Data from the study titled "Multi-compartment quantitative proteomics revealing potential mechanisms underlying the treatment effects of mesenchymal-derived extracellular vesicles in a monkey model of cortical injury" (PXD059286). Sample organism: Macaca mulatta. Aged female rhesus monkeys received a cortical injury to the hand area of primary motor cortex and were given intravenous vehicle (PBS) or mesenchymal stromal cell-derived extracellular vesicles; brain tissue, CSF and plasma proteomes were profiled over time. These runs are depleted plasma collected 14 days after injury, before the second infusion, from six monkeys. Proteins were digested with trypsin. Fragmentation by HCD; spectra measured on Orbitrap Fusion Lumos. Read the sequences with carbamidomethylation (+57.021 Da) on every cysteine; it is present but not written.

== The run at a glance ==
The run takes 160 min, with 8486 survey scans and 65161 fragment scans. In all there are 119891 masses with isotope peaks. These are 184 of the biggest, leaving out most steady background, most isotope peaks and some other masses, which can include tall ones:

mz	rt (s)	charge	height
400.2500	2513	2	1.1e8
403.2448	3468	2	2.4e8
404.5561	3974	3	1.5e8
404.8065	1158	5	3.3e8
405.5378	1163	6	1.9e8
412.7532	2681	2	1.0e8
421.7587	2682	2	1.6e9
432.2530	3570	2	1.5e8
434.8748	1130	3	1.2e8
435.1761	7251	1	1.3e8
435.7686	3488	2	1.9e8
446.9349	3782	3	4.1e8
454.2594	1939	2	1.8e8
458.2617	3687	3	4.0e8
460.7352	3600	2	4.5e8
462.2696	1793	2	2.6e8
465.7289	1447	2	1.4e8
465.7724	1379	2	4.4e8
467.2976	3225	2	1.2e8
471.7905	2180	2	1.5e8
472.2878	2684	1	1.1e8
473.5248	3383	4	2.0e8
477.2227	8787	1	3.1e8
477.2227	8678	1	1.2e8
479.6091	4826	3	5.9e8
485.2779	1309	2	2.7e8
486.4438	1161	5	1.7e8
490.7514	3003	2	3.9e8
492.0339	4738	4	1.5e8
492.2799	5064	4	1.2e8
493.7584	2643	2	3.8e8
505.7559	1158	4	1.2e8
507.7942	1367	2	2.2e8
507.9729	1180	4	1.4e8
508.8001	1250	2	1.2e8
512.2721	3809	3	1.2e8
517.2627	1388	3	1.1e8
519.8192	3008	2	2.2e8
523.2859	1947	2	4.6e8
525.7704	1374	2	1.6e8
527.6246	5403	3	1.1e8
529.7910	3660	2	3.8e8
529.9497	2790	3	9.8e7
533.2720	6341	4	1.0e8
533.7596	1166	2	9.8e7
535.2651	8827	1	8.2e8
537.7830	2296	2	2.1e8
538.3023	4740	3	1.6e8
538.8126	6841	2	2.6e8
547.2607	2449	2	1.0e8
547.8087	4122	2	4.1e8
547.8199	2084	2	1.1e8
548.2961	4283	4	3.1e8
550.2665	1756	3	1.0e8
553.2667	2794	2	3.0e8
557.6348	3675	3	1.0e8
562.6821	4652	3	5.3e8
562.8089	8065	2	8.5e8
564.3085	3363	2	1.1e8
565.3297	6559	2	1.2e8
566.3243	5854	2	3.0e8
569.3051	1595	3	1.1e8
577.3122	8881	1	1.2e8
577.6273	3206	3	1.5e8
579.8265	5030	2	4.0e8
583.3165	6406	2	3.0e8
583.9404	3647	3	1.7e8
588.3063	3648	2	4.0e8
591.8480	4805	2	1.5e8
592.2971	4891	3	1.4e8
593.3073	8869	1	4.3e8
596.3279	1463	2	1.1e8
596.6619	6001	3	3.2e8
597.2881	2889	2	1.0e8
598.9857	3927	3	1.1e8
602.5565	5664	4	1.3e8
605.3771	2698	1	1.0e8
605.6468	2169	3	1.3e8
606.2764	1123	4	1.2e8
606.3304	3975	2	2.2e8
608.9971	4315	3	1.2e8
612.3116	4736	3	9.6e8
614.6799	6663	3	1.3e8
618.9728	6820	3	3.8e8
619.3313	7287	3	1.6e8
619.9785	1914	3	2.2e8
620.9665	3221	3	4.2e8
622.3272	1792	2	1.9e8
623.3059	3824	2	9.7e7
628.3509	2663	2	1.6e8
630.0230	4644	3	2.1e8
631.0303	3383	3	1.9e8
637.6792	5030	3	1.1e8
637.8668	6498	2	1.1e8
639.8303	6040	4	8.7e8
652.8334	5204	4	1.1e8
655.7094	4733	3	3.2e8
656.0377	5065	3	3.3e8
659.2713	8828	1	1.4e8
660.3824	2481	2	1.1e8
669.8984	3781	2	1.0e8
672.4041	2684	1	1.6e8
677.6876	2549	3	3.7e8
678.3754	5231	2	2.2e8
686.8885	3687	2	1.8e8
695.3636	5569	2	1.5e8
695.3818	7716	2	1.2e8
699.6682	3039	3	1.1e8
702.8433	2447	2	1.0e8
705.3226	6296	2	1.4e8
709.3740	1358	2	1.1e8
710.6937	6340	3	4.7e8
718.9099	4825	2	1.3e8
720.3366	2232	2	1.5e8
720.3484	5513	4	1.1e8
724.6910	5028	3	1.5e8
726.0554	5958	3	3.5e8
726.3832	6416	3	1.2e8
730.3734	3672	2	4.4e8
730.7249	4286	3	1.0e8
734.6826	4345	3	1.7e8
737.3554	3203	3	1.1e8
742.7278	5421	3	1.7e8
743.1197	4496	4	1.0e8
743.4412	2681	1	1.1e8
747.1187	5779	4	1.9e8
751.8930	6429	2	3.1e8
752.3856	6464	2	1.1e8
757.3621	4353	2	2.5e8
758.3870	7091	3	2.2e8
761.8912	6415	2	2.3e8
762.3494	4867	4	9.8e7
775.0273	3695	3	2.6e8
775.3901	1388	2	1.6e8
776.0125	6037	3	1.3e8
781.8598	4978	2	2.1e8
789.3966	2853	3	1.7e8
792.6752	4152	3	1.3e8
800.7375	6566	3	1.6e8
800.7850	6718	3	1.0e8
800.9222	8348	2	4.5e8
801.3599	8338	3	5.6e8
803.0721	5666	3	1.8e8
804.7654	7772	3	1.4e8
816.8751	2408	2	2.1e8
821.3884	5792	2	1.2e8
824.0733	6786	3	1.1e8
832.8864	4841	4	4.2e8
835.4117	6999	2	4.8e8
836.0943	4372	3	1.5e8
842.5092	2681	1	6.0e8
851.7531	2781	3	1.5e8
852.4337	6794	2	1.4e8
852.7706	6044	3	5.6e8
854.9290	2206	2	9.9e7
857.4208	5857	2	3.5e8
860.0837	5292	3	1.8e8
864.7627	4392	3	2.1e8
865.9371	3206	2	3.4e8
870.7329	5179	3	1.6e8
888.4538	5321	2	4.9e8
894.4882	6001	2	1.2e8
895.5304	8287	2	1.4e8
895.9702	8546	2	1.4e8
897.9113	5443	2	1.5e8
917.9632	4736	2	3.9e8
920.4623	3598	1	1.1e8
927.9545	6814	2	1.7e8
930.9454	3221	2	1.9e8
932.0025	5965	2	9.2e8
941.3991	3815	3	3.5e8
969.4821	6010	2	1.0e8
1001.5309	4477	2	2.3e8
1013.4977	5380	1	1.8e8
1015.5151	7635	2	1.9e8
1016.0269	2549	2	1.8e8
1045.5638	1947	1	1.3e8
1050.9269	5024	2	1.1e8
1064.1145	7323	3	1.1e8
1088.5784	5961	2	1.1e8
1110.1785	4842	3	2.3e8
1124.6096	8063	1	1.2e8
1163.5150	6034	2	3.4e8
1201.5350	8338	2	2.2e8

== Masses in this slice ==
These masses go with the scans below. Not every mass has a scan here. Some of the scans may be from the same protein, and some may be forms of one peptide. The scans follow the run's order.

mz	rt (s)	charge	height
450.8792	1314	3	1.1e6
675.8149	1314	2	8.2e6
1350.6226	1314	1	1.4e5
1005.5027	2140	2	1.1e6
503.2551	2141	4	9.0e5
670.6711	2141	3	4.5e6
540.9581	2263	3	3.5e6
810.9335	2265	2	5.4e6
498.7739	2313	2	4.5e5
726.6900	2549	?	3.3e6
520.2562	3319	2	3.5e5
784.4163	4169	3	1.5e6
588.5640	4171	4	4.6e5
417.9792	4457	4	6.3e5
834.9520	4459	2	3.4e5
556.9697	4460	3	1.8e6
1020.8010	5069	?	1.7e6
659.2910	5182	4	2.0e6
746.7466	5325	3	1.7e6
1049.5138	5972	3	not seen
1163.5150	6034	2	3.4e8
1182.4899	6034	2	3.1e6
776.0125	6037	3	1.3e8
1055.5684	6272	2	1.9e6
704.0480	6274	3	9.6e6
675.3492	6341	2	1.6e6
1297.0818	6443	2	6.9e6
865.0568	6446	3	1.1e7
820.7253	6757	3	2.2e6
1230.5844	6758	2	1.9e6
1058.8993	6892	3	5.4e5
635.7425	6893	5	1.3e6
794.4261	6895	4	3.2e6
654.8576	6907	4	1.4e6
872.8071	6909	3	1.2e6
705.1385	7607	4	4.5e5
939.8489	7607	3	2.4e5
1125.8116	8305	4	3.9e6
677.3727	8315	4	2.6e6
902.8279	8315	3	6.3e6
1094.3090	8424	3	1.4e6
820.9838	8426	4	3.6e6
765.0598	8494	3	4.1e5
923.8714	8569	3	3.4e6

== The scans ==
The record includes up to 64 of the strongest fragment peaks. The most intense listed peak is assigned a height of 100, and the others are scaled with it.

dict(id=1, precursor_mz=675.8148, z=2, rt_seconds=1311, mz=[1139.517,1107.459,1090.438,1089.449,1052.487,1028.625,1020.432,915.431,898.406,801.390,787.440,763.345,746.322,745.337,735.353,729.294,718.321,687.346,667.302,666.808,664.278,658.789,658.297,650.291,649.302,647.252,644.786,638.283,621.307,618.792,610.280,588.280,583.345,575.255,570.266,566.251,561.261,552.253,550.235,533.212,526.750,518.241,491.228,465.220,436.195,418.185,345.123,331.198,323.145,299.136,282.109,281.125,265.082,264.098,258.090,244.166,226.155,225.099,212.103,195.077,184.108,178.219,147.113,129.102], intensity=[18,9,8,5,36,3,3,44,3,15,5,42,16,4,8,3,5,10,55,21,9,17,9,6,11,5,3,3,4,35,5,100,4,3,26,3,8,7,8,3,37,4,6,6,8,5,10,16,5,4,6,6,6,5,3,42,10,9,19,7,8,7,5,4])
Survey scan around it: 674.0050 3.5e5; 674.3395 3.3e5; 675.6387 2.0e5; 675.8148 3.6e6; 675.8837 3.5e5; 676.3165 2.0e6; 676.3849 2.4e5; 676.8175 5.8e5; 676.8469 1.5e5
Explained peaks: 129.102 [y1-H2O]; 147.113 [y1]; 184.108 [a2]; 195.077 [b2-NH3]; 212.103 [b2]; 225.099 [internal SH]; 226.155 [y2-H2O]; 244.166 [y2]; 258.090 [internal PC]; 281.125 [b3-H2O]; 282.109 [b3-NH3]; 299.136 [b3]; 331.198 [y3]; 345.123 [internal PCS]; 418.185 [b4-H2O]; 436.195 [b4]; 465.220 [internal HNNV]; 491.228 [y4]; 518.241 [y9-NH3(2+)]; 526.750 [y9(2+)]; 533.212 [b5-NH3]; 550.235 [b5]; 561.261 [y10-H2O(2+)]; 570.266 [y10(2+)]; 588.280 [y5]; 610.280 [y11-NH3(2+)]; 618.792 [y11(2+)]; 647.252 [b6-NH3]; 649.302 [internal PSHNNV]; 664.278 [b6]; 666.808 [parent-H2O(2+)]; 667.302 [parent-NH3(2+)]; 687.346 [y6]; 735.353 [a7]; 745.337 [b7-H2O]; 746.322 [b7-NH3]; 763.345 [b7]; 801.390 [y7]; 898.406 [y8-NH3]; 915.431 [y8]; 1020.432 [b9]; 1052.487 [y9]; 1089.449 [b10-H2O]; 1090.438 [b10-NH3]; 1107.459 [b10]; 1139.517 [y10]
Sequence: NPSHNNVPCSPK (99%)
Source protein: Complement C4-B preproprotein (C4B, H9YW54)

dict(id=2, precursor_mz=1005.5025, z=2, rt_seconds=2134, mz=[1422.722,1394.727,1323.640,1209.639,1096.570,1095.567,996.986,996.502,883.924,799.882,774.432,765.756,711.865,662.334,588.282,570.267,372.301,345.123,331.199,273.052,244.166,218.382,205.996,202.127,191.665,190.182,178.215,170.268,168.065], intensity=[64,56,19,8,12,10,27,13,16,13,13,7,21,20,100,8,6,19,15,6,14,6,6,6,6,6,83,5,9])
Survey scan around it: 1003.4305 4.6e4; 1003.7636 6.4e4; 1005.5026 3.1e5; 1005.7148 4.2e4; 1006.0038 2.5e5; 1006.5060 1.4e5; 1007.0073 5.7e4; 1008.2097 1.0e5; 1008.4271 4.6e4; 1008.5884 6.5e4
Compared with scan 1, the neutral mass is about 659.38 Da heavier. The peaks in common include that scan's y2, y3, y5 and y10(2+). Moved by the same mass: that scan's b4 to 1095.567 (b10 here), b6 to 1323.640 (b12 here), b7 to 1422.722 (b13 here).
Explained peaks: 244.166 [y2]; 331.199 [y3]; 345.123 [internal PCS]; 570.267 [y10(2+)]; 588.282 [y5]; 662.334 [b12(2+)]; 711.865 [b13(2+)]; 774.432 [b7]; 883.924 [b16(2+)]; 996.502 [parent-H2O(2+)]; 996.986 [parent-NH3(2+)]; 1095.567 [b10]; 1096.570 [b10 iso1]; 1323.640 [b12]; 1394.727 [a13]; 1422.722 [b13]
Sequence: GSVFLRNPSHNNVPCSPK (90%)
Source protein: Complement C4-B preproprotein (C4B, H9YW54)

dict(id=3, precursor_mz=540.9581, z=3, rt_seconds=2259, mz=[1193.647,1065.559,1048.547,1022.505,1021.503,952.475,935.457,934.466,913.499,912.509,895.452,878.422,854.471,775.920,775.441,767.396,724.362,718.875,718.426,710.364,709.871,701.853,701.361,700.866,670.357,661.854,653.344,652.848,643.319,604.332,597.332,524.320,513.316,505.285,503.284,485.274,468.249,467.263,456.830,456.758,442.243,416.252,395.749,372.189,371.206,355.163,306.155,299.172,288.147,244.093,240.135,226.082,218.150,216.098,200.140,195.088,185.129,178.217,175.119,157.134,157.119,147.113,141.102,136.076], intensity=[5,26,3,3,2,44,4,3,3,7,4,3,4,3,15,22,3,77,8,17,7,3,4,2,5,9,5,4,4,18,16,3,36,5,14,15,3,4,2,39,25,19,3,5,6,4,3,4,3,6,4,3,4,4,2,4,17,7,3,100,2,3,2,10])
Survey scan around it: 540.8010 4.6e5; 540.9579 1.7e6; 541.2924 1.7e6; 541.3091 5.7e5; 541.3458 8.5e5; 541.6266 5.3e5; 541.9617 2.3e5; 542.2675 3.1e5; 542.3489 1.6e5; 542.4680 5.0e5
Explained peaks: 136.076 [imm Y]; 147.113 [y1]; 157.134 [a2]; 185.129 [b2]; 200.140 [y2-H2O]; 216.098 [internal NE-CO]; 218.150 [y2]; 226.082 [internal NE-H2O]; 244.093 [internal NE]; 299.172 [b3]; 372.189 [internal NEK]; 416.252 [y4]; 485.274 [y5-H2O]; 503.284 [y5]; 597.332 [y11(2+)]; 604.332 [y6]; 652.848 [y12-H2O(2+)]; 653.344 [y12-NH3(2+)]; 661.854 [y12(2+)]; 709.871 [y13-H2O(2+)]; 710.364 [y13-NH3(2+)]; 718.875 [y13(2+)]; 767.396 [y7]; 854.471 [b8]; 878.422 [y8-NH3]; 895.452 [y8]; 934.466 [y9-H2O]; 935.457 [y9-NH3]; 952.475 [y9]; 1065.559 [y10]; 1193.647 [y11]
Sequence: AINEKLGQYTSPTAK (99%)
Source protein: a variant or close relative of Complement C4-B preproprotein (C4B, H9YW54)

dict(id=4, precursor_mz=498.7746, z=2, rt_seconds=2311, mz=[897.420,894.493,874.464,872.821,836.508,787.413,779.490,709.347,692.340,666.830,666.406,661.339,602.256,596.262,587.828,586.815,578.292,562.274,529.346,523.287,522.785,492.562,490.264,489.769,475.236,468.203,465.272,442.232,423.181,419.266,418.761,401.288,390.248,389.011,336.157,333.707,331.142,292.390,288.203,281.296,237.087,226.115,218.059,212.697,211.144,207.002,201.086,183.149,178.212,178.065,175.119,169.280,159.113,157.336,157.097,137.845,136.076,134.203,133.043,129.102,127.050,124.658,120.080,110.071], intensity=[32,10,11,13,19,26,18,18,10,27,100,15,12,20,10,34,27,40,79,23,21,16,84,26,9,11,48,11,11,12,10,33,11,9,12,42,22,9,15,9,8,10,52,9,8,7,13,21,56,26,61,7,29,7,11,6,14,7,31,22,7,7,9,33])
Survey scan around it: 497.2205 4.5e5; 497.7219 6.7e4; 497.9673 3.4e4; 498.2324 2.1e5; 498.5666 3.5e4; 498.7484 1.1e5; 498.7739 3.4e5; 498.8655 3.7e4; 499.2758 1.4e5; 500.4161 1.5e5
Explained peaks: 110.071 [imm H]; 133.043 [a1]; 175.119 [y1]; 218.059 [b2]; 288.203 [y2]; 331.142 [b3]; 333.707 [y5(2+)]; 390.248 [y6(2+)]; 401.288 [y3]; 418.761 [y7(2+)]; 468.203 [b4]; 489.769 [parent-H2O(2+)]; 490.264 [parent-NH3(2+)]; 529.346 [y4]; 596.262 [b5]; 666.406 [y5]; 709.347 [b6]; 779.490 [y6]; 836.508 [y7]
Sequence: CGLHQLLR (99%)
Source protein: Complement C4-B preproprotein (C4B, H9YW54)

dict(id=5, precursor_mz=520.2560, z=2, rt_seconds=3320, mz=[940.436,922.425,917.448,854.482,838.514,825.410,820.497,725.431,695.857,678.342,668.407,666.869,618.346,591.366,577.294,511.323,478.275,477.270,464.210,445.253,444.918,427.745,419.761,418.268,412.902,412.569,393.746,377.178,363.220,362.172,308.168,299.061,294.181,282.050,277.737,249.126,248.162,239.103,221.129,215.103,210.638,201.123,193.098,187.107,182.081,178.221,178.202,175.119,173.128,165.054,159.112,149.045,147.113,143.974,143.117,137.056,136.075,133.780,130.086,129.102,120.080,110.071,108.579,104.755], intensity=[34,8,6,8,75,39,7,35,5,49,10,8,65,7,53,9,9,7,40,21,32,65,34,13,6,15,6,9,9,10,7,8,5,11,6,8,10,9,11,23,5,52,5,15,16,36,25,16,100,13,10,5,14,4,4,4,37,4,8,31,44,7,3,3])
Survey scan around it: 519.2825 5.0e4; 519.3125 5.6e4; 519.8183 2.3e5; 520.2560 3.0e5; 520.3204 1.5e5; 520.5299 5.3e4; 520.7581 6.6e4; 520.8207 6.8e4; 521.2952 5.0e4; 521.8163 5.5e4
Explained peaks: 120.080 [imm F]; 175.119 [y1]; 187.107 [a2]; 215.103 [b2]; 362.172 [b3]; 377.178 [y3]; 464.210 [y4]; 577.294 [y5]; 678.342 [y6]; 825.410 [y7]; 922.425 [y8-H2O]; 940.436 [y8]
Sequence: VDFTLSSDR (99%)
Source protein: Complement C4-B preproprotein (C4B, H9YW54)
Probably mixed in: TVLGHLGITK (2+), giving 147.113 [y1]; 201.123 [b2]; 248.162 [y2]; 418.268 [y4]; 668.407 [y6]; 725.431 [y7]; 838.514 [y8]

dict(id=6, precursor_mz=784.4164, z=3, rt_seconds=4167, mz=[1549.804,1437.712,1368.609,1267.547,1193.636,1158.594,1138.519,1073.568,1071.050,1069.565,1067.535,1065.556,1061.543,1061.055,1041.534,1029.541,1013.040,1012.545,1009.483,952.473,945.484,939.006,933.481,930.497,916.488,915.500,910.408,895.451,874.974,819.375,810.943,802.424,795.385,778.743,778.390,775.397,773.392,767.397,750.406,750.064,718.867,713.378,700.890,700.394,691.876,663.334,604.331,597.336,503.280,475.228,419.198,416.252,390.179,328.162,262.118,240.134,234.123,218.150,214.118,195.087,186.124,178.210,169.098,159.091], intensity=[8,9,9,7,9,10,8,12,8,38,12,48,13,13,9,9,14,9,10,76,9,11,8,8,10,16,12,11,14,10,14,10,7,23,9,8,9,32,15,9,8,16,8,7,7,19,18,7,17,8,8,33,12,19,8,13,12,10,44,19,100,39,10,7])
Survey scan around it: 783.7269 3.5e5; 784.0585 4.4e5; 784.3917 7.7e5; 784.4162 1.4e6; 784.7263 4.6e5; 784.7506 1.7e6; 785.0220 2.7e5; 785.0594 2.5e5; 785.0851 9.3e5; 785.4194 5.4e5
Against scan 3, this peptide measures about 730.37 Da heavier. Shared peaks include scan 3's y6, y7, y8, y9, y10, y11, y11(2+) and y13(2+). Shifted by that mass: scan 3's b2 to 915.500 (b8 here), b3 to 1029.541 (b9 here).
Explained peaks: 186.124 [a2]; 214.118 [b2]; 218.150 [y2]; 234.123 [internal NF-CO]; 262.118 [internal NF]; 328.162 [b3]; 390.179 [internal NFQ]; 416.252 [y4]; 475.228 [b4]; 503.280 [y5]; 597.336 [y11(2+)]; 604.331 [y6]; 691.876 [b12-NH3(2+)]; 700.394 [b12(2+)]; 700.890 [b12(2+) iso1]; 713.378 [b6-H2O]; 718.867 [y13(2+)]; 767.397 [y7]; 778.743 [parent-NH3(3+)]; 802.424 [b7]; 810.943 [y15(2+)]; 874.974 [y16(2+)]; 895.451 [y8]; 915.500 [b8]; 916.488 [b16-NH3(2+)]; 930.497 [y17-NH3(2+)]; 939.006 [y17(2+)]; 952.473 [y9]; 1012.545 [y18(2+)]; 1013.040 [y18(2+) iso1]; 1029.541 [b9]; 1061.055 [y19-NH3(2+)]; 1065.556 [y10]; 1067.535 [b19(2+)]; 1069.565 [y19(2+)]; 1158.594 [b10]; 1193.636 [y11]; 1549.804 [y14]
Sequence: NVNFQKAINEKLGQYTSPTAK (99%)
Source protein: a variant or close relative of Complement C4-B preproprotein (C4B, H9YW54)

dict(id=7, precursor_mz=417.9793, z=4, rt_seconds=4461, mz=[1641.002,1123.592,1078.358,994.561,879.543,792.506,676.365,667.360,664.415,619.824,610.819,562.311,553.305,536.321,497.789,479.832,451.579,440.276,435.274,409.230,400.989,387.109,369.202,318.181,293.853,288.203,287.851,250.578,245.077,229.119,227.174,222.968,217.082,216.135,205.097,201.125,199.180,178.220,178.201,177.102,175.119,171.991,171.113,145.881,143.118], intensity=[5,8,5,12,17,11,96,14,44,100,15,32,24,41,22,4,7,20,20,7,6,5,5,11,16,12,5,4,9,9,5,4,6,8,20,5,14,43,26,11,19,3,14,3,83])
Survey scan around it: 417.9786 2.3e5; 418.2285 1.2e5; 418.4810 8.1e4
Explained peaks: 143.118 [internal GL-CO]; 171.113 [internal GL]; 175.119 [y1]; 177.102 [a2]; 199.180 [internal LL-CO]; 201.125 [internal LD-CO]; 205.097 [b2]; 216.135 [internal SK]; 217.082 [internal DE-CO]; 227.174 [internal LL]; 229.119 [internal LD]; 245.077 [internal DE]; 288.203 [y2]; 293.853 [y7(3+)]; 318.181 [b3]; 435.274 [y3]; 440.276 [y7(2+)]; 497.789 [y8(2+)]; 536.321 [y4]; 553.305 [y9-H2O(2+)]; 562.311 [y9(2+)]; 610.819 [y10-H2O(2+)]; 619.824 [y10(2+)]; 664.415 [y5]; 667.360 [y11-H2O(2+)]; 676.365 [y11(2+)]; 792.506 [y6]; 879.543 [y7]; 994.561 [y8]
Sequence: FGLLDEDSKKTFLR (99%)
Source protein: a variant or close relative of Complement C4-B preproprotein (C4B, H9YW54)

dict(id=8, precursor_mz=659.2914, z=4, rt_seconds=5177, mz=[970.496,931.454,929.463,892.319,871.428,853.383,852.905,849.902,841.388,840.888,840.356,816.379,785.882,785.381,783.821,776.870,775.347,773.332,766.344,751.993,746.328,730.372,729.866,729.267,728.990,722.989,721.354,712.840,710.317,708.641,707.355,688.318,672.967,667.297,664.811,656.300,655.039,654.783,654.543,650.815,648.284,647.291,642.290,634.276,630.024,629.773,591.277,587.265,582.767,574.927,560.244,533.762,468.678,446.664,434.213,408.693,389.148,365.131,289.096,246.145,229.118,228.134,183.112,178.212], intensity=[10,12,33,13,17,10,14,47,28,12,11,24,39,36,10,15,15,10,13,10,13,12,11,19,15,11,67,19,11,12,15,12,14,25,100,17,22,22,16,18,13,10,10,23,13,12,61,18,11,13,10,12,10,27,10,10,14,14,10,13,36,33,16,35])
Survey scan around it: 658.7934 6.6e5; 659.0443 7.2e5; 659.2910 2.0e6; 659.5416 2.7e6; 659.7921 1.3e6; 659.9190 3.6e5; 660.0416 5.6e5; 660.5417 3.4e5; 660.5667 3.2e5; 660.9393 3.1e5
Explained peaks: 228.134 [y2-H2O]; 229.118 [y2-NH3]; 246.145 [y2]; 289.096 [internal CQ]; 389.148 [y3-NH3]; 408.693 [b7(2+)]; 533.762 [b9(2+)]; 574.927 [b14(3+)]; 582.767 [b10-NH3(2+)]; 587.265 [b5]; 591.277 [b10(2+)]; 648.284 [b16(3+)]; 654.783 [parent-H2O(4+)]; 655.039 [parent-NH3(4+)]; 656.300 [b11-NH3(2+)]; 664.811 [b11(2+)]; 688.318 [b6]; 712.840 [b12-NH3(2+)]; 721.354 [b12(2+)]; 776.870 [b13-NH3(2+)]; 785.381 [b13(2+)]; 785.882 [b13(2+) iso1]; 816.379 [b7]; 929.463 [b8]
Sequence: QRAACTQLHDFLQEYGTQGCQV with an aluminium ion in place of three protons (+23.958 Da) (unlocalised) (90%)
Source protein: a variant or close relative of Complement C4-B preproprotein (C4B, H9YW54)

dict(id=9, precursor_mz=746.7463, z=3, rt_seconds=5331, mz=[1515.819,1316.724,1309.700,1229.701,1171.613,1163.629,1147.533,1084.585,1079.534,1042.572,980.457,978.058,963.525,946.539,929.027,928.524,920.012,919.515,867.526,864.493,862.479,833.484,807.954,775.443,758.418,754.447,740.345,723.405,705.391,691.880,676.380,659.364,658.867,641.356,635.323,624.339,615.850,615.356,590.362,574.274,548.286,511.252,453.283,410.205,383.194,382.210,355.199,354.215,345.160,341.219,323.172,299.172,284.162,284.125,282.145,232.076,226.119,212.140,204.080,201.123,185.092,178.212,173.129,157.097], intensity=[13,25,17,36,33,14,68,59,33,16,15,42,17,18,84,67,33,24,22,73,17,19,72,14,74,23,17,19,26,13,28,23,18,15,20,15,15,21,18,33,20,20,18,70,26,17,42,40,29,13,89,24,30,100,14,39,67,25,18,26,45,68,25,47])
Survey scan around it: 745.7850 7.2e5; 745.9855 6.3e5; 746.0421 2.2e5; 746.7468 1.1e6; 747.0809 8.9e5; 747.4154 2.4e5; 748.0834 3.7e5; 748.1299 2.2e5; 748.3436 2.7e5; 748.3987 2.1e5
Explained peaks: 284.125 [b3]; 299.172 [internal VAQ]; 341.219 [internal VQL]; 355.199 [a4]; 383.194 [b4]; 511.252 [b5]; 590.362 [y5]; 615.356 [y10(2+)]; 624.339 [b6]; 658.867 [y11(2+)]; 659.364 [y11(2+) iso1]; 705.391 [y6]; 723.405 [b7]; 758.418 [y13(2+)]; 807.954 [y14(2+)]; 833.484 [y7]; 864.493 [y15(2+)]; 919.515 [y16-H2O(2+)]; 920.012 [y16-NH3(2+)]; 928.524 [y16(2+)]; 929.027 [y16(2+) iso1]; 978.058 [y17(2+)]; 1042.572 [y18(2+)]; 1229.701 [y10]; 1316.724 [y11]; 1515.819 [y13]
Sequence: GPEVQLVAQSPWLKDSLSRK (99%)
Source protein: Complement C4-B preproprotein (C4B, H9YW54)

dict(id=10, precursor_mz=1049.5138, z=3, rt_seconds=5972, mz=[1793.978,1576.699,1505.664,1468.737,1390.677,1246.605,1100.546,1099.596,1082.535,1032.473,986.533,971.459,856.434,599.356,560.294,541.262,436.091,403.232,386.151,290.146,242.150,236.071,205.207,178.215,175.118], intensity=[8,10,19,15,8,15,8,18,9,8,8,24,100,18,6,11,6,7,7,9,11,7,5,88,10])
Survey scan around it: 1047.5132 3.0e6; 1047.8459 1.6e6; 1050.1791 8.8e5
Explained peaks: 175.118 [y1]; 242.150 [b2]; 290.146 [y2]; 403.232 [y3]; 541.262 [b5-H2O]; 599.356 [y5]; 856.434 [y7]; 971.459 [y8]; 986.533 [b8]; 1099.596 [b9]; 1246.605 [y10]; 1505.664 [y13]; 1576.699 [y14]
Sequence: LQETSKWLLSQQQADGSFQDPCPVLDR (90%)
Source protein: a variant or close relative of Complement C4-B preproprotein (C4B, H9YW54)

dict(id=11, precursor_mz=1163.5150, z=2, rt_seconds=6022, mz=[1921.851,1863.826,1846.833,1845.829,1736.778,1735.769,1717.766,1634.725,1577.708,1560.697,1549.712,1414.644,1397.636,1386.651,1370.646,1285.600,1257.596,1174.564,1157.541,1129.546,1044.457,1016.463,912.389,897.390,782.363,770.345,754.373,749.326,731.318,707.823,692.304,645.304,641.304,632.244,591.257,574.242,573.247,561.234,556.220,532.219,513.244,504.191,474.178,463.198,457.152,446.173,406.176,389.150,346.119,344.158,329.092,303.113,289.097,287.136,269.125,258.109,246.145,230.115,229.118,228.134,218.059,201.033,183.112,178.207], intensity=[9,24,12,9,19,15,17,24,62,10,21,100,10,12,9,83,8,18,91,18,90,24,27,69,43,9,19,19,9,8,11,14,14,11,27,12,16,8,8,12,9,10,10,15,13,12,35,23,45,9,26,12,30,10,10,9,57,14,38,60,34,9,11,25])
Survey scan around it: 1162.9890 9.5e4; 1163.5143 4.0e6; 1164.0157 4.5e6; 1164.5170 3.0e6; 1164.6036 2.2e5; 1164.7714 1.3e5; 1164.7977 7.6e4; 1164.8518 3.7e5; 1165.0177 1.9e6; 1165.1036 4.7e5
Explained peaks: 218.059 [internal GC]; 228.134 [y2-H2O]; 229.118 [y2-NH3]; 230.115 [internal TQ]; 246.145 [y2]; 258.109 [internal QE]; 269.125 [internal GTQ-H2O]; 287.136 [internal GTQ]; 289.097 [internal CQ]; 303.113 [b3]; 344.158 [internal GTQG]; 346.119 [internal QGC]; 389.150 [y3-NH3]; 406.176 [y3]; 446.173 [y4-NH3]; 463.198 [y4]; 474.178 [internal QGCQ]; 513.244 [internal LHDF]; 532.219 [b5]; 591.257 [y5]; 645.304 [b6]; 692.304 [y6]; 707.823 [b12(2+)]; 731.318 [y7-H2O]; 749.326 [y7]; 782.363 [b7]; 897.390 [b8]; 912.389 [y8]; 1016.463 [a9]; 1044.457 [b9]; 1129.546 [a10]; 1157.541 [b10]; 1285.600 [b11]; 1386.651 [a12]; 1414.644 [b12]; 1549.712 [a13]; 1577.708 [b13]; 1634.725 [b14]; 1717.766 [b15-H2O]; 1735.769 [b15]; 1736.778 [b15 iso1]; 1845.829 [b16-H2O]; 1846.833 [b16-H2O iso1]; 1863.826 [b16]
Sequence: AACTQLHDFLQEYGTQGCQV (99%)
Source protein: a variant or close relative of Complement C4-B preproprotein (C4B, H9YW54)

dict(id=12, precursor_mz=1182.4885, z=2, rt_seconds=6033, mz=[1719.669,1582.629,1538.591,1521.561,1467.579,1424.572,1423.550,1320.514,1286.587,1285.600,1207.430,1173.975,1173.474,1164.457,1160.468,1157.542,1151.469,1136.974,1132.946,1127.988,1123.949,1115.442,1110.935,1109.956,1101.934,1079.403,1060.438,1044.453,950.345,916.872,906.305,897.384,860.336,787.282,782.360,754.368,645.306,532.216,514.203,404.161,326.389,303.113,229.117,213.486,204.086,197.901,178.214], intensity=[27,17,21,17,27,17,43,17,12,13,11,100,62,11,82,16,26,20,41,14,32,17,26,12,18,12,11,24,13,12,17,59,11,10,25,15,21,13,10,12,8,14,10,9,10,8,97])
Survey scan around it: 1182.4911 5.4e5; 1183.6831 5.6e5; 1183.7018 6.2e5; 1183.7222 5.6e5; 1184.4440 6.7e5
Explained peaks: nothing assigned
Sequence: no confident match

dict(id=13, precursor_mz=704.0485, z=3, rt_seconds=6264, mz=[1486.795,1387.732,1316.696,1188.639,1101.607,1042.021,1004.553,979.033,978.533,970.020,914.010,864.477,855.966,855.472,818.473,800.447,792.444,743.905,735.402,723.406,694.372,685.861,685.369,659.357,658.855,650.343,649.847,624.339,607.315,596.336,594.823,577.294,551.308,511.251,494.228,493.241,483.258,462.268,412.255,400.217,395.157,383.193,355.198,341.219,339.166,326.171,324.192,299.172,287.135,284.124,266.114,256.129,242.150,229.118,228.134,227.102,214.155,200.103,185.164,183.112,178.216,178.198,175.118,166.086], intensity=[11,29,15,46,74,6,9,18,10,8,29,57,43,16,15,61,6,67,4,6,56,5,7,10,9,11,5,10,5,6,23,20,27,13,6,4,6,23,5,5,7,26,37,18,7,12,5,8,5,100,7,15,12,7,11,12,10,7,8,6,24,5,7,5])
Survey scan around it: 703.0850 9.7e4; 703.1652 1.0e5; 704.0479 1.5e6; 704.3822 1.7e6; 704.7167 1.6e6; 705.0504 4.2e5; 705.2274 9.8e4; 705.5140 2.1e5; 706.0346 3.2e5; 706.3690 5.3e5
Against scan 9, this peptide measures about 128.09 Da lighter. Recurring here: that scan's b3, b4, b5, b6 and b7. Shifted by that mass, divided by the ion's charge: scan 9's y5 to 462.268 (y4 here), y6 to 577.294 (y5 here), y10 to 1101.607 (y9 here), y10(2+) to 551.308 (y9(2+) here), y11 to 1188.639 (y10 here).
Explained peaks: 175.118 [y1]; 200.103 [internal AQ]; 214.155 [internal QL-CO]; 227.102 [internal PE]; 228.134 [internal VQ]; 229.118 [internal EV]; 242.150 [internal QL]; 256.129 [a3]; 266.114 [b3-H2O]; 284.124 [b3]; 287.135 [internal AQS]; 299.172 [internal VAQ]; 326.171 [internal PEV]; 341.219 [internal VQL]; 355.198 [a4]; 383.193 [b4]; 412.255 [internal QLVA]; 462.268 [y4]; 483.258 [a5]; 493.241 [b5-H2O]; 494.228 [b5-NH3]; 511.251 [b5]; 551.308 [y9(2+)]; 577.294 [y5]; 594.823 [y10(2+)]; 596.336 [a6]; 607.315 [b6-NH3]; 624.339 [b6]; 649.847 [y11-H2O(2+)]; 650.343 [y11-NH3(2+)]; 658.855 [y11(2+)]; 659.357 [y11(2+) iso1]; 685.369 [y12-H2O(2+)]; 685.861 [y12-NH3(2+)]; 694.372 [y12(2+)]; 723.406 [b7]; 743.905 [y13(2+)]; 800.447 [y14(2+)]; 818.473 [y7]; 855.472 [y15-H2O(2+)]; 855.966 [y15-NH3(2+)]; 864.477 [y15(2+)]; 914.010 [y16(2+)]; 970.020 [y17-NH3(2+)]; 978.533 [y17(2+)]; 979.033 [y17(2+) iso1]; 1004.553 [y8]; 1101.607 [y9]; 1188.639 [y10]; 1316.696 [y11]; 1387.732 [y12]; 1486.795 [y13]
Sequence: GPEVQLVAQSPWLKDSLSR (99%)
Source protein: Complement C4-B preproprotein (C4B, H9YW54)

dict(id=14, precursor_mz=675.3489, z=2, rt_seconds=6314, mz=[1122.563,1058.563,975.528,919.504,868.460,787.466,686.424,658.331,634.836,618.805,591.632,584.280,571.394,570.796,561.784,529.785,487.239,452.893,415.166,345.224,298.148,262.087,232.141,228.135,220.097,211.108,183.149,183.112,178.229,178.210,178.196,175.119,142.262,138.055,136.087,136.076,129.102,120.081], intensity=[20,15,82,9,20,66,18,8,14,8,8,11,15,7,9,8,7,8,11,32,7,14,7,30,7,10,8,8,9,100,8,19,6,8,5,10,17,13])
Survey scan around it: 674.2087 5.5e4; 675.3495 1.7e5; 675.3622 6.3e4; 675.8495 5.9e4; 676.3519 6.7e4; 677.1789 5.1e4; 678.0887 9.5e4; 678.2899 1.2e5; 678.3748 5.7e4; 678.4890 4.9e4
Explained peaks: 175.119 [y1]; 211.108 [b2-NH3]; 228.135 [b2]; 262.087 [internal NM[Oxidation]]; 345.224 [y3]; 415.166 [b4-NH3]; 529.785 [y10-CH4SO(2+)]; 561.784 [y10(2+)]; 571.394 [y5]; 618.805 [y11(2+)]; 686.424 [y6]; 787.466 [y7]; 975.528 [y9]; 1058.563 [y10-CH4SO]; 1122.563 [y10]
Sequence: LNM[Oxidation]GMTDLLGLR (99%)
Source protein: a variant or close relative of Complement C4-B preproprotein (C4B, H9YW54)

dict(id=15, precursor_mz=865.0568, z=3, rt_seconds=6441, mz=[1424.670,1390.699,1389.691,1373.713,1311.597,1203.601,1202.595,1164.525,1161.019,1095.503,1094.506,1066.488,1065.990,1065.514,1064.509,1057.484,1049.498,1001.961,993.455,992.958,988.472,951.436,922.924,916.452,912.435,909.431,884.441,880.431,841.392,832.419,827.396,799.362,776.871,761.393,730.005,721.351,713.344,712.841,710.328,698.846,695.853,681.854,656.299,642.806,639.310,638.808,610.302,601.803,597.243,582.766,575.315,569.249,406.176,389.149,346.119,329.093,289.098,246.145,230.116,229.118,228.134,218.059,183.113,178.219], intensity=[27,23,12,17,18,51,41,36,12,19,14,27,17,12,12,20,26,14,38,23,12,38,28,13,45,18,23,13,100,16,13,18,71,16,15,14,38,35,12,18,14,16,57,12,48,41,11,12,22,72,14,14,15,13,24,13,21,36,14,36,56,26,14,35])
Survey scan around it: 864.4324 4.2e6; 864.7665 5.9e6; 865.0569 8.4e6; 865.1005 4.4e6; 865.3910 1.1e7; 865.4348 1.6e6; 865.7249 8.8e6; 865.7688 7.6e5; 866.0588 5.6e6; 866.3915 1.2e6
Against scan 11, the neutral mass is about 267.13 Da heavier. Recurring here: scan 11's y2 and y3. Moved by the same mass: that scan's b6 to 912.435 (b8 here), b7 to 1049.498 (b9 here), b8 to 1164.525 (b10 here), b9 to 1311.597 (b11 here), b10 to 1424.670 (b12 here).
Explained peaks: 218.059 [internal GC]; 228.134 [y2-H2O]; 229.118 [y2-NH3]; 246.145 [y2]; 289.098 [internal CQ]; 346.119 [internal QGC]; 389.149 [y3-NH3]; 406.176 [y3]; 582.766 [b10(2+)]; 656.299 [b11(2+)]; 712.841 [b12(2+)]; 713.344 [b12(2+) iso1]; 776.871 [b13(2+)]; 841.392 [b14(2+)]; 884.441 [a8]; 912.435 [b8]; 922.924 [b15(2+)]; 951.436 [b16(2+)]; 992.958 [b17-H2O(2+)]; 993.455 [b17-NH3(2+)]; 1001.961 [b17(2+)]; 1049.498 [b9]; 1057.484 [b18-NH3(2+)]; 1065.990 [b18(2+)]; 1066.488 [b18(2+) iso1]; 1094.506 [b19(2+)]; 1164.525 [b10]; 1311.597 [b11]; 1424.670 [b12]
Sequence: [Gln->pyro-Glu]-QRAACTQLHDFLQEYGTQGCQV (99%)
Source protein: a variant or close relative of Complement C4-B preproprotein (C4B, H9YW54)

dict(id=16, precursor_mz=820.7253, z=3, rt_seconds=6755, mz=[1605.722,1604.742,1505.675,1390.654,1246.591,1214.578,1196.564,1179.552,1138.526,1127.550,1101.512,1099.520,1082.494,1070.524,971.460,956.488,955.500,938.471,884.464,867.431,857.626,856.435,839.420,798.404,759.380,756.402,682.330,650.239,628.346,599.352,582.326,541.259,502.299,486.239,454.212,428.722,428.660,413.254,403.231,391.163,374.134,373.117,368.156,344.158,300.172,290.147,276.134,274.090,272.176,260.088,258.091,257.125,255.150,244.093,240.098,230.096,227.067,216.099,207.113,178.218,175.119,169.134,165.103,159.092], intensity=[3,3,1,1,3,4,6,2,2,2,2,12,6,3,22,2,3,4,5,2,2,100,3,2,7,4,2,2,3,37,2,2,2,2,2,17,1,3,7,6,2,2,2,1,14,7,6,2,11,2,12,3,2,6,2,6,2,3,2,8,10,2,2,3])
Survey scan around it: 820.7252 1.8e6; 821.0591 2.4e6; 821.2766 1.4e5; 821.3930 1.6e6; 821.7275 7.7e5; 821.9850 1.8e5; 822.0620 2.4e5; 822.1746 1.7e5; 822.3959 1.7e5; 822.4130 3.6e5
Compared with scan 10, the neutral mass is about 686.37 Da lighter. Shared peaks include scan 10's y1, y2, y3, y5, y7, y8, y10 and y13. Moved by the same mass: that scan's b8 to 300.172 (b2 here).
Explained peaks: 159.092 [imm W]; 175.119 [y1]; 216.099 [internal SQ]; 230.096 [internal PC-CO]; 244.093 [internal QD]; 257.125 [internal QQ]; 258.091 [internal PC]; 260.088 [internal DGS]; 272.176 [a2]; 276.134 [internal FQ]; 290.147 [y2]; 300.172 [b2]; 344.158 [internal SQQ]; 373.117 [internal DPC]; 391.163 [internal FQD]; 403.231 [y3]; 413.254 [b3]; 428.722 [y7(2+)]; 454.212 [internal PCPV]; 486.239 [y8(2+)]; 502.299 [y4]; 541.259 [y9-H2O(2+)]; 582.326 [y5-NH3]; 599.352 [y5]; 628.346 [b5]; 756.402 [b6]; 759.380 [y6]; 856.435 [y7]; 867.431 [b7-NH3]; 884.464 [b7]; 938.471 [b8-NH3]; 955.500 [b8]; 971.460 [y8]; 1070.524 [b9]; 1082.494 [y9-NH3]; 1099.520 [y9]; 1127.550 [b10]; 1196.564 [b11-H2O]; 1214.578 [b11]; 1246.591 [y10]; 1390.654 [y12]; 1505.675 [y13]; 1604.742 [b14]
Sequence: WLLSQQQADGSFQDPCPVLDR (99%)
Source protein: a variant or close relative of Complement C4-B preproprotein (C4B, H9YW54)

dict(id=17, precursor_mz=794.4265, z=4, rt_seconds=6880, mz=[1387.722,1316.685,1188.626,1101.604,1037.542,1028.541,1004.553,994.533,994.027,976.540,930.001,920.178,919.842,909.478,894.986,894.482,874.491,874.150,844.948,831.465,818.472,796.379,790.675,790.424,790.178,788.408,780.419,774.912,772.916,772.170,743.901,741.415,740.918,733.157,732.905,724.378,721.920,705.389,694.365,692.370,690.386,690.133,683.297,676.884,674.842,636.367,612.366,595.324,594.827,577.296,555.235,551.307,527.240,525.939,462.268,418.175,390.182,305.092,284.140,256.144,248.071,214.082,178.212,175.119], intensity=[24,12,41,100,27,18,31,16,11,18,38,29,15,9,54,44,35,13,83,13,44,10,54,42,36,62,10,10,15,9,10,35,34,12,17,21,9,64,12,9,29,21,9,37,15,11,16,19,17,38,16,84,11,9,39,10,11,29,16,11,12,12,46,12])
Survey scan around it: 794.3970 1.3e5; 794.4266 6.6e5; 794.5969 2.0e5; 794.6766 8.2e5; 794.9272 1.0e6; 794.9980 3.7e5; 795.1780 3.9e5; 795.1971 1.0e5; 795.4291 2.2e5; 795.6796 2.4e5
Compared with scan 13, the neutral mass is about 1064.55 Da heavier. Recurring here: that scan's y9, y9(2+), y10, y10(2+), y11, y12, y12(2+) and y13(2+).
Explained peaks: 175.119 [y1]; 248.071 [b2]; 256.144 [internal PW-CO]; 284.140 [internal PW]; 305.092 [b3]; 390.182 [b7-NH3(2+)]; 418.175 [b4]; 462.268 [y4]; 525.939 [b14(3+)]; 527.240 [a5]; 551.307 [y9(2+)]; 555.235 [b5]; 577.296 [y5]; 594.827 [y10(2+)]; 595.324 [y10(2+) iso1]; 674.842 [b12(2+)]; 683.297 [b6]; 694.365 [y12(2+)]; 705.389 [y6]; 724.378 [b13(2+)]; 743.901 [y13(2+)]; 788.408 [b14(2+)]; 790.178 [parent-NH3(4+)]; 790.424 [parent-NH3(4+) iso1]; 790.675 [parent-NH3(4+) iso2]; 796.379 [b7]; 818.472 [y7]; 831.465 [y22(3+)]; 844.948 [b15(2+)]; 874.150 [y23(3+)]; 874.491 [y23(3+) iso1]; 894.482 [b16(2+)]; 894.986 [b16(2+) iso1]; 909.478 [b8]; 919.842 [y24(3+)]; 920.178 [y24(3+) iso1]; 930.001 [b17(2+)]; 976.540 [y26(3+)]; 994.027 [b18(2+)]; 994.533 [b18(2+) iso1]; 1004.553 [y8]; 1028.541 [b19-H2O(2+)]; 1037.542 [b19(2+)]; 1101.604 [y9]; 1188.626 [y10]; 1316.685 [y11]; 1387.722 [y12]
Sequence: SCGLHQLLRGPEVQLVAQSPWLKDSLSR (99%)
Source protein: Complement C4-B preproprotein (C4B, H9YW54)

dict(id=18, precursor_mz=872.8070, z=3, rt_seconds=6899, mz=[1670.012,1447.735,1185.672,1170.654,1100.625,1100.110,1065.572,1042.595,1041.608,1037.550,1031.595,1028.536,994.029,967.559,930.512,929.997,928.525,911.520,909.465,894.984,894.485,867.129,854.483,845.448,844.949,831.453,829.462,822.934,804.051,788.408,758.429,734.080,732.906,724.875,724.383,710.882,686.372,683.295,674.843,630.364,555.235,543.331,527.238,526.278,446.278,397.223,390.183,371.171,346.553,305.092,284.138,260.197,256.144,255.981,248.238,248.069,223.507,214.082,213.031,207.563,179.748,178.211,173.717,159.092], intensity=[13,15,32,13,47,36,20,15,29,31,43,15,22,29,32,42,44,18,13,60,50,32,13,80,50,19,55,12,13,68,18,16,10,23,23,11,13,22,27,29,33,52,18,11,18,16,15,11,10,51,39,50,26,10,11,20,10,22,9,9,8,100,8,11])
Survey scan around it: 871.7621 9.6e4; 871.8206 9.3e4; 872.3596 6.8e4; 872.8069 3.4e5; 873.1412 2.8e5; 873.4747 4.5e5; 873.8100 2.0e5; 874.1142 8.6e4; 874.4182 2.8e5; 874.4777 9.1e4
Against scan 17, the neutral mass is about 558.28 Da lighter. Recurring here: that scan's b12(2+), b13(2+), b14(2+), b15(2+), b16(2+), b17(2+), b18(2+) and b19(2+). Moved by the same mass: that scan's y7 to 260.197 (y2 here), y8 to 446.278 (y3 here), y9 to 543.331 (y4 here), y12 to 829.462 (y7 here).
Explained peaks: 159.092 [imm W]; 248.069 [b2]; 256.144 [internal PW-CO]; 260.197 [y2]; 284.138 [internal PW]; 305.092 [b3]; 371.171 [internal SPW]; 390.183 [b7-NH3(2+)]; 397.223 [internal PWL]; 446.278 [y3]; 527.238 [a5]; 543.331 [y4]; 555.235 [b5]; 630.364 [y5]; 674.843 [b12(2+)]; 683.295 [b6]; 724.383 [b13(2+)]; 758.429 [y6]; 788.408 [b14(2+)]; 829.462 [y7]; 844.949 [b15(2+)]; 845.448 [b15(2+) iso1]; 854.483 [y15(2+)]; 867.129 [parent-NH3(3+)]; 894.485 [b16(2+)]; 894.984 [b16(2+) iso1]; 909.465 [b8]; 928.525 [y8]; 929.997 [b17(2+)]; 967.559 [y17(2+)]; 994.029 [b18(2+)]; 1028.536 [b19-H2O(2+)]; 1031.595 [y18(2+)]; 1037.550 [b19(2+)]; 1041.608 [y9]; 1065.572 [b9]; 1100.110 [y19(2+)]; 1447.735 [b13]
Sequence: SCGLHQLLRGPEVQLVAQSPWLK (99%)
Source protein: Complement C4-B preproprotein (C4B, H9YW54)

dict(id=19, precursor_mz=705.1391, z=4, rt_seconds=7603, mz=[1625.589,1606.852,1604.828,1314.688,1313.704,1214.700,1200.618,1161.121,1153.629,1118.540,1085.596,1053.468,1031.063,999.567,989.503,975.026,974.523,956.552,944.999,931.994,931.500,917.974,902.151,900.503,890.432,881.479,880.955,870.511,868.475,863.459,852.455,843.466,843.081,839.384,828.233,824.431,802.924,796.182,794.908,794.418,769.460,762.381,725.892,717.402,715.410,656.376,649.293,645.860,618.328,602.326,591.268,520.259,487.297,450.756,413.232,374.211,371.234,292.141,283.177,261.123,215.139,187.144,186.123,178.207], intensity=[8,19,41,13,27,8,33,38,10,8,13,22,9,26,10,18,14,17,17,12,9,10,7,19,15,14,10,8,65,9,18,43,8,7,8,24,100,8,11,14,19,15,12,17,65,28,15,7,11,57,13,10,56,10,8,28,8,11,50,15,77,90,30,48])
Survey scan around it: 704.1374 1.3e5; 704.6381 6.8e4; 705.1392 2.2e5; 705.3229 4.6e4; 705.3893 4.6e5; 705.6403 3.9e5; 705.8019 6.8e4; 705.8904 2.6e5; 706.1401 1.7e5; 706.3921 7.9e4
Explained peaks: 186.123 [internal GK]; 187.144 [a2]; 215.139 [b2]; 261.123 [internal PY]; 283.177 [internal PGK]; 292.141 [internal PGH]; 374.211 [y3]; 413.232 [y7-H2O(2+)]; 487.297 [y4]; 602.326 [y5]; 618.328 [internal PYILM]; 649.293 [internal PGHLDE]; 656.376 [internal PGKPYI]; 715.410 [y6]; 717.402 [internal PYILMV]; 725.892 [y12(2+)]; 794.418 [y14-NH3(2+)]; 802.924 [y14(2+)]; 843.466 [y7]; 852.455 [y15(2+)]; 868.475 [y23(3+)]; 870.511 [b8]; 902.151 [y24(3+)]; 917.974 [y16(2+)]; 931.500 [b17(2+)]; 931.994 [b17(2+) iso1]; 956.552 [y8]; 974.523 [y17(2+)]; 975.026 [y17(2+) iso1]; 1031.063 [y18(2+)]; 1085.596 [y9]; 1161.121 [y20(2+)]; 1200.618 [y10]; 1313.704 [y11]; 1604.828 [y14]
Sequence: ITPGKPYILMVPGHLDEIQLDIQAR (99%)
Source protein: a variant or close relative of Complement C4-B preproprotein (C4B, H9YW54)

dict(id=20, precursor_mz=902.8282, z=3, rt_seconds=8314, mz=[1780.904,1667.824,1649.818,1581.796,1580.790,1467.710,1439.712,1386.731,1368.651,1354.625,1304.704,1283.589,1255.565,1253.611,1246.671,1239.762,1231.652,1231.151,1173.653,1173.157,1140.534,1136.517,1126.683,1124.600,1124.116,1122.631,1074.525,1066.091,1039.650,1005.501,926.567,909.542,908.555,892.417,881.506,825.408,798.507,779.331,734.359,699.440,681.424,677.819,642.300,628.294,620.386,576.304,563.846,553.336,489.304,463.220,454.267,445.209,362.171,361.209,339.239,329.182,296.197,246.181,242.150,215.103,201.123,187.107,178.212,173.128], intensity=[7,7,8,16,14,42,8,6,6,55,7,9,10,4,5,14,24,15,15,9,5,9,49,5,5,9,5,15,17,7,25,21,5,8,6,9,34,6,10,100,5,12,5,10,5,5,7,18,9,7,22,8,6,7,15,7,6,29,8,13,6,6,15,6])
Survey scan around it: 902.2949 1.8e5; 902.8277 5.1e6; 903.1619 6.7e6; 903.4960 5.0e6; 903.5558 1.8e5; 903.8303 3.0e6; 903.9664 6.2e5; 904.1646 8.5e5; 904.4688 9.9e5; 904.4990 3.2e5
Explained peaks: 173.128 [internal LS-CO]; 187.107 [a2]; 201.123 [internal LS]; 215.103 [b2]; 242.150 [internal LQ]; 246.181 [y2]; 329.182 [internal SLQ]; 339.239 [internal PLK]; 361.209 [y3]; 362.171 [b3]; 445.209 [b4-H2O]; 454.267 [internal PLKD]; 463.220 [b4]; 489.304 [y4]; 553.336 [internal PLKDV]; 563.846 [y10(2+)]; 576.304 [b5]; 620.386 [y11(2+)]; 642.300 [b11(2+)]; 677.819 [b12(2+)]; 681.424 [y6-H2O]; 699.440 [y6]; 734.359 [b13(2+)]; 798.507 [y7]; 825.408 [b15-H2O(2+)]; 908.555 [y8-H2O]; 909.542 [y8-NH3]; 926.567 [y8]; 1039.650 [y9]; 1066.091 [y19(2+)]; 1122.631 [y20(2+)]; 1126.683 [y10]; 1136.517 [b10]; 1173.157 [y21(2+)]; 1173.653 [y21(2+) iso1]; 1231.151 [b22(2+)]; 1231.652 [b22(2+) iso1]; 1239.762 [y11]; 1283.589 [b11]; 1354.625 [b12]; 1439.712 [a13]; 1467.710 [b13]; 1580.790 [b14]; 1581.796 [b14 iso1]; 1649.818 [b15-H2O]; 1667.824 [b15]; 1780.904 [b16]
Sequence: VDFTLSSDRDFALLSLQVPLKDVK (99%)
Source protein: Complement C4-B preproprotein (C4B, H9YW54)

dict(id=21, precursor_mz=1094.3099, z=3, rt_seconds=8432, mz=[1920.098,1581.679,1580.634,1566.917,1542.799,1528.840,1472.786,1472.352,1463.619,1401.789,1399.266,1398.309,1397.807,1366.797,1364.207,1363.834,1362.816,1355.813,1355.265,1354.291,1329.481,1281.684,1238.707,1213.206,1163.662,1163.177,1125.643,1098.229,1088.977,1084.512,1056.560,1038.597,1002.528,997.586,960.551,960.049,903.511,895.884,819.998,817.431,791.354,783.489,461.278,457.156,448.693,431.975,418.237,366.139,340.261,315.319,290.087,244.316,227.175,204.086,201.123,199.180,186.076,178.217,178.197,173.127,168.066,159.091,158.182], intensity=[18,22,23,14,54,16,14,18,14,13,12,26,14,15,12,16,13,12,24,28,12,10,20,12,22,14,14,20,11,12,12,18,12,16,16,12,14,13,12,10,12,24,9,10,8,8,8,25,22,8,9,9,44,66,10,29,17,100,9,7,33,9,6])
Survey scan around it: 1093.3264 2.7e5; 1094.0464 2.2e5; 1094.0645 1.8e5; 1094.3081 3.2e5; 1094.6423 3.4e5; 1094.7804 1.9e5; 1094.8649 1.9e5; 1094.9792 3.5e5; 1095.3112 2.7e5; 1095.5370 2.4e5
Explained peaks: 173.127 [y3(2+)]; 199.180 [a2]; 227.175 [b2]; 340.261 [b3]; 461.278 [internal LLFS]; 783.489 [y7]; 960.049 [y18(2+)]; 960.551 [y18(2+) iso1]; 997.586 [y9]; 1125.643 [y10]; 1163.177 [y22(2+)]; 1238.707 [y11]; 1354.291 [y26(2+)]; 1362.816 [b13]; 1366.797 [y12]; 1397.807 [y27(2+)]; 1398.309 [y27(2+) iso1]
Sequence: LLLFSPSVVHLGVPLSVGVQLQDVPRGQVVK (90%)
Source protein: Complement C4-B preproprotein (C4B, H9YW54)

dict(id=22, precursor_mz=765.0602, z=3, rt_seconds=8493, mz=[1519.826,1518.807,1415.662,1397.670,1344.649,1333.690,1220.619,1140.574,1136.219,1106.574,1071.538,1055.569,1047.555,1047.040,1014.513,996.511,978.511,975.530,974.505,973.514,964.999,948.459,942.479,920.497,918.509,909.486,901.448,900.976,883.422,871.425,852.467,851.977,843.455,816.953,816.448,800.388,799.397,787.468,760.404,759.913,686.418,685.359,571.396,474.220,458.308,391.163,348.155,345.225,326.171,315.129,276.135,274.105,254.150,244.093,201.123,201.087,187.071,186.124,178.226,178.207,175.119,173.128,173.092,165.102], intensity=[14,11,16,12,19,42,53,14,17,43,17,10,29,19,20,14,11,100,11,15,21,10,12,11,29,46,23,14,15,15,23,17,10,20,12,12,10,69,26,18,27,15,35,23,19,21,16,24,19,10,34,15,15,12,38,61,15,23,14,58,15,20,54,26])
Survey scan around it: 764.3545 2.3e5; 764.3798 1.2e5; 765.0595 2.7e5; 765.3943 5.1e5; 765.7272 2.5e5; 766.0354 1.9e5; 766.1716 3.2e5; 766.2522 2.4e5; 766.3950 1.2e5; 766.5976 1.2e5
Against scan 14, the neutral mass is about 943.48 Da heavier. Recurring here: that scan's y1, y3, y5, y6, y7 and y9.
Explained peaks: 173.092 [a2]; 175.119 [y1]; 186.124 [internal GK]; 187.071 [internal DA]; 201.087 [b2]; 244.093 [internal QD]; 276.135 [internal FQ]; 315.129 [internal QDA]; 345.225 [y3]; 348.155 [b3]; 391.163 [internal FQD]; 458.308 [y4]; 571.396 [y5]; 686.418 [y6]; 759.913 [y14(2+)]; 787.468 [y7]; 816.448 [y15(2+)]; 816.953 [y15(2+) iso1]; 843.455 [y16-NH3(2+)]; 851.977 [y16(2+)]; 900.976 [y17-NH3(2+)]; 909.486 [y17(2+)]; 918.509 [y8]; 942.479 [b9-H2O]; 964.999 [y18-NH3(2+)]; 973.514 [y18(2+)]; 975.530 [y9]; 1047.040 [y19(2+)]; 1106.574 [y10]; 1220.619 [y11]; 1333.690 [y12]; 1518.807 [y14]
Sequence: AEFQDALGKLNMGMTDLLGLR (99%)
Source protein: a variant or close relative of Complement C4-B preproprotein (C4B, H9YW54)

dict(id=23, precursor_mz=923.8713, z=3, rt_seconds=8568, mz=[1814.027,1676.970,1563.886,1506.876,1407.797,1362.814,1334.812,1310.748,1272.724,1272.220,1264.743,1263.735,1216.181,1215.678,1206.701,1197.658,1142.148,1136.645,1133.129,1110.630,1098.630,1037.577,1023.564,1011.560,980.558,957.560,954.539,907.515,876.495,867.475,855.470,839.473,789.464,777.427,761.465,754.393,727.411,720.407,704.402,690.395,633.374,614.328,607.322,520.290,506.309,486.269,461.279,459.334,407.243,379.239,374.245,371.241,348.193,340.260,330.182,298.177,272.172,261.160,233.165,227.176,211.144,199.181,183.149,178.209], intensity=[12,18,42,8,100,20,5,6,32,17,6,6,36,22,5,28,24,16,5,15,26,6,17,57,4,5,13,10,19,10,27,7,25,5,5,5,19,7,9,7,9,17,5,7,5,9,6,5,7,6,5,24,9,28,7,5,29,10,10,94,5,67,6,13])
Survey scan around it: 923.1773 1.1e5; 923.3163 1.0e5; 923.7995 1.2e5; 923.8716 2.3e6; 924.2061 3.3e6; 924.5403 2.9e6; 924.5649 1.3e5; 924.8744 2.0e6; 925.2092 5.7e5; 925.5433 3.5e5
Relative to scan 21, the neutral mass is about 511.32 Da lighter. Shared peaks include scan 21's b2, b3 and b13. Shifted by that mass, divided by the ion's charge: scan 21's y7 to 272.172 (y2 here), y9 to 486.269 (y4 here), y10 to 614.328 (y5 here), y12 to 855.470 (y7 here), y18(2+) to 704.402 (y13(2+) here).
Explained peaks: 183.149 [internal PL-CO]; 199.181 [a2]; 211.144 [internal PL]; 227.176 [b2]; 233.165 [internal LF-CO]; 261.160 [internal LF]; 272.172 [y2]; 298.177 [internal PLS]; 330.182 [internal LFS-H2O]; 340.260 [b3]; 348.193 [internal LFS]; 371.241 [y3]; 374.245 [internal LLF]; 407.243 [internal VHLG]; 461.279 [internal LLFS]; 486.269 [y4]; 520.290 [internal PSVVH]; 614.328 [y5]; 633.374 [internal PSVVHL]; 704.402 [y13(2+)]; 727.411 [y6]; 855.470 [y7]; 907.515 [y17(2+)]; 954.539 [y8]; 1011.560 [y9]; 1098.630 [y21(2+)]; 1110.630 [y10]; 1142.148 [y22(2+)]; 1197.658 [y11]; 1215.678 [y23(2+)]; 1216.181 [y23(2+) iso1]; 1272.220 [y24(2+)]; 1272.724 [y24(2+) iso1]; 1310.748 [y12]; 1362.814 [b13]; 1407.797 [y13]; 1506.876 [y14]; 1563.886 [y15]; 1676.970 [y16]; 1814.027 [y17]
Sequence: LLLFSPSVVHLGVPLSVGVQLQDVPR (99%)
Source protein: Complement C4-B preproprotein (C4B, H9YW54)

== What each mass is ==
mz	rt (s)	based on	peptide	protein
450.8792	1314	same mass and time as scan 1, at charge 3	NPSHNNVPCSPK	C4B
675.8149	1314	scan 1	NPSHNNVPCSPK	C4B
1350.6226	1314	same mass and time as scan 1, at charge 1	NPSHNNVPCSPK	C4B
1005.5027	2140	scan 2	GSVFLRNPSHNNVPCSPK	C4B
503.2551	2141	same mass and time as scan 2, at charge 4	GSVFLRNPSHNNVPCSPK	C4B
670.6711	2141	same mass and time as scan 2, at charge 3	GSVFLRNPSHNNVPCSPK	C4B
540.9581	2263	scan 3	AINEKLGQYTSPTAK	a variant or close relative of C4B
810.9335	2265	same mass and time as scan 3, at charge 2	AINEKLGQYTSPTAK	a variant or close relative of C4B
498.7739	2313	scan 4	CGLHQLLR	C4B
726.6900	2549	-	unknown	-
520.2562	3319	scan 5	VDFTLSSDR	C4B
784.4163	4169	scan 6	NVNFQKAINEKLGQYTSPTAK	a variant or close relative of C4B
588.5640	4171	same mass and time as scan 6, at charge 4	NVNFQKAINEKLGQYTSPTAK	a variant or close relative of C4B
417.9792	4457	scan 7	FGLLDEDSKKTFLR	a variant or close relative of C4B
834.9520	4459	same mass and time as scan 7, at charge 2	FGLLDEDSKKTFLR	a variant or close relative of C4B
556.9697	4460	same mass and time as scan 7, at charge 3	FGLLDEDSKKTFLR	a variant or close relative of C4B
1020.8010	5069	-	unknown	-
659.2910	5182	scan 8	QRAACTQLHDFLQEYGTQGCQV, carrying an aluminium ion in place of three protons (+23.958 Da) at an undetermined site	a variant or close relative of C4B
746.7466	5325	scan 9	GPEVQLVAQSPWLKDSLSRK	C4B
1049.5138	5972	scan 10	LQETSKWLLSQQQADGSFQDPCPVLDR	a variant or close relative of C4B
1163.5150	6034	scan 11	AACTQLHDFLQEYGTQGCQV	a variant or close relative of C4B
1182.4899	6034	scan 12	unknown	-
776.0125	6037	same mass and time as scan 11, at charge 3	AACTQLHDFLQEYGTQGCQV	a variant or close relative of C4B
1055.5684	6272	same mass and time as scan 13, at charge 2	GPEVQLVAQSPWLKDSLSR	C4B
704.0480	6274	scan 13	GPEVQLVAQSPWLKDSLSR	C4B
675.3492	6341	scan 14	LNM[Oxidation]GMTDLLGLR	a variant or close relative of C4B
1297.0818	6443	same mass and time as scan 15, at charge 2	[Gln->pyro-Glu]-QRAACTQLHDFLQEYGTQGCQV	a variant or close relative of C4B
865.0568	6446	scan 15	[Gln->pyro-Glu]-QRAACTQLHDFLQEYGTQGCQV	a variant or close relative of C4B
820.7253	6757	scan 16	WLLSQQQADGSFQDPCPVLDR	a variant or close relative of C4B
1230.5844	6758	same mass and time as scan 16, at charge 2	WLLSQQQADGSFQDPCPVLDR	a variant or close relative of C4B
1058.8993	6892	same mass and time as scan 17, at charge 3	SCGLHQLLRGPEVQLVAQSPWLKDSLSR	C4B
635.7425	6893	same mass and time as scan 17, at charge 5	SCGLHQLLRGPEVQLVAQSPWLKDSLSR	C4B
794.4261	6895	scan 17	SCGLHQLLRGPEVQLVAQSPWLKDSLSR	C4B
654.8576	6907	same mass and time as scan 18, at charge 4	SCGLHQLLRGPEVQLVAQSPWLK	C4B
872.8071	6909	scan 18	SCGLHQLLRGPEVQLVAQSPWLK	C4B
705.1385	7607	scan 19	ITPGKPYILMVPGHLDEIQLDIQAR	a variant or close relative of C4B
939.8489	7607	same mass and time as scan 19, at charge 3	ITPGKPYILMVPGHLDEIQLDIQAR	a variant or close relative of C4B
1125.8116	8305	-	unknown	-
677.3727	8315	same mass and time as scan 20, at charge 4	VDFTLSSDRDFALLSLQVPLKDVK	C4B
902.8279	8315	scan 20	VDFTLSSDRDFALLSLQVPLKDVK	C4B
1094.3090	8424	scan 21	LLLFSPSVVHLGVPLSVGVQLQDVPRGQVVK	C4B
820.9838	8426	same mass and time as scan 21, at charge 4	LLLFSPSVVHLGVPLSVGVQLQDVPRGQVVK	C4B
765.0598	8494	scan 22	AEFQDALGKLNMGMTDLLGLR	a variant or close relative of C4B
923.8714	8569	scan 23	LLLFSPSVVHLGVPLSVGVQLQDVPR	C4B

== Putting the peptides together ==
- Scans 1, 2, 3, 4, 5, 6, 7, 8, 9, 10, 11, 13, 14, 15, 16, 17, 18, 19, 20, 21, 22 and 23: 21 peptides of Complement C4-B preproprotein (C4B, H9YW54) or of its close relatives.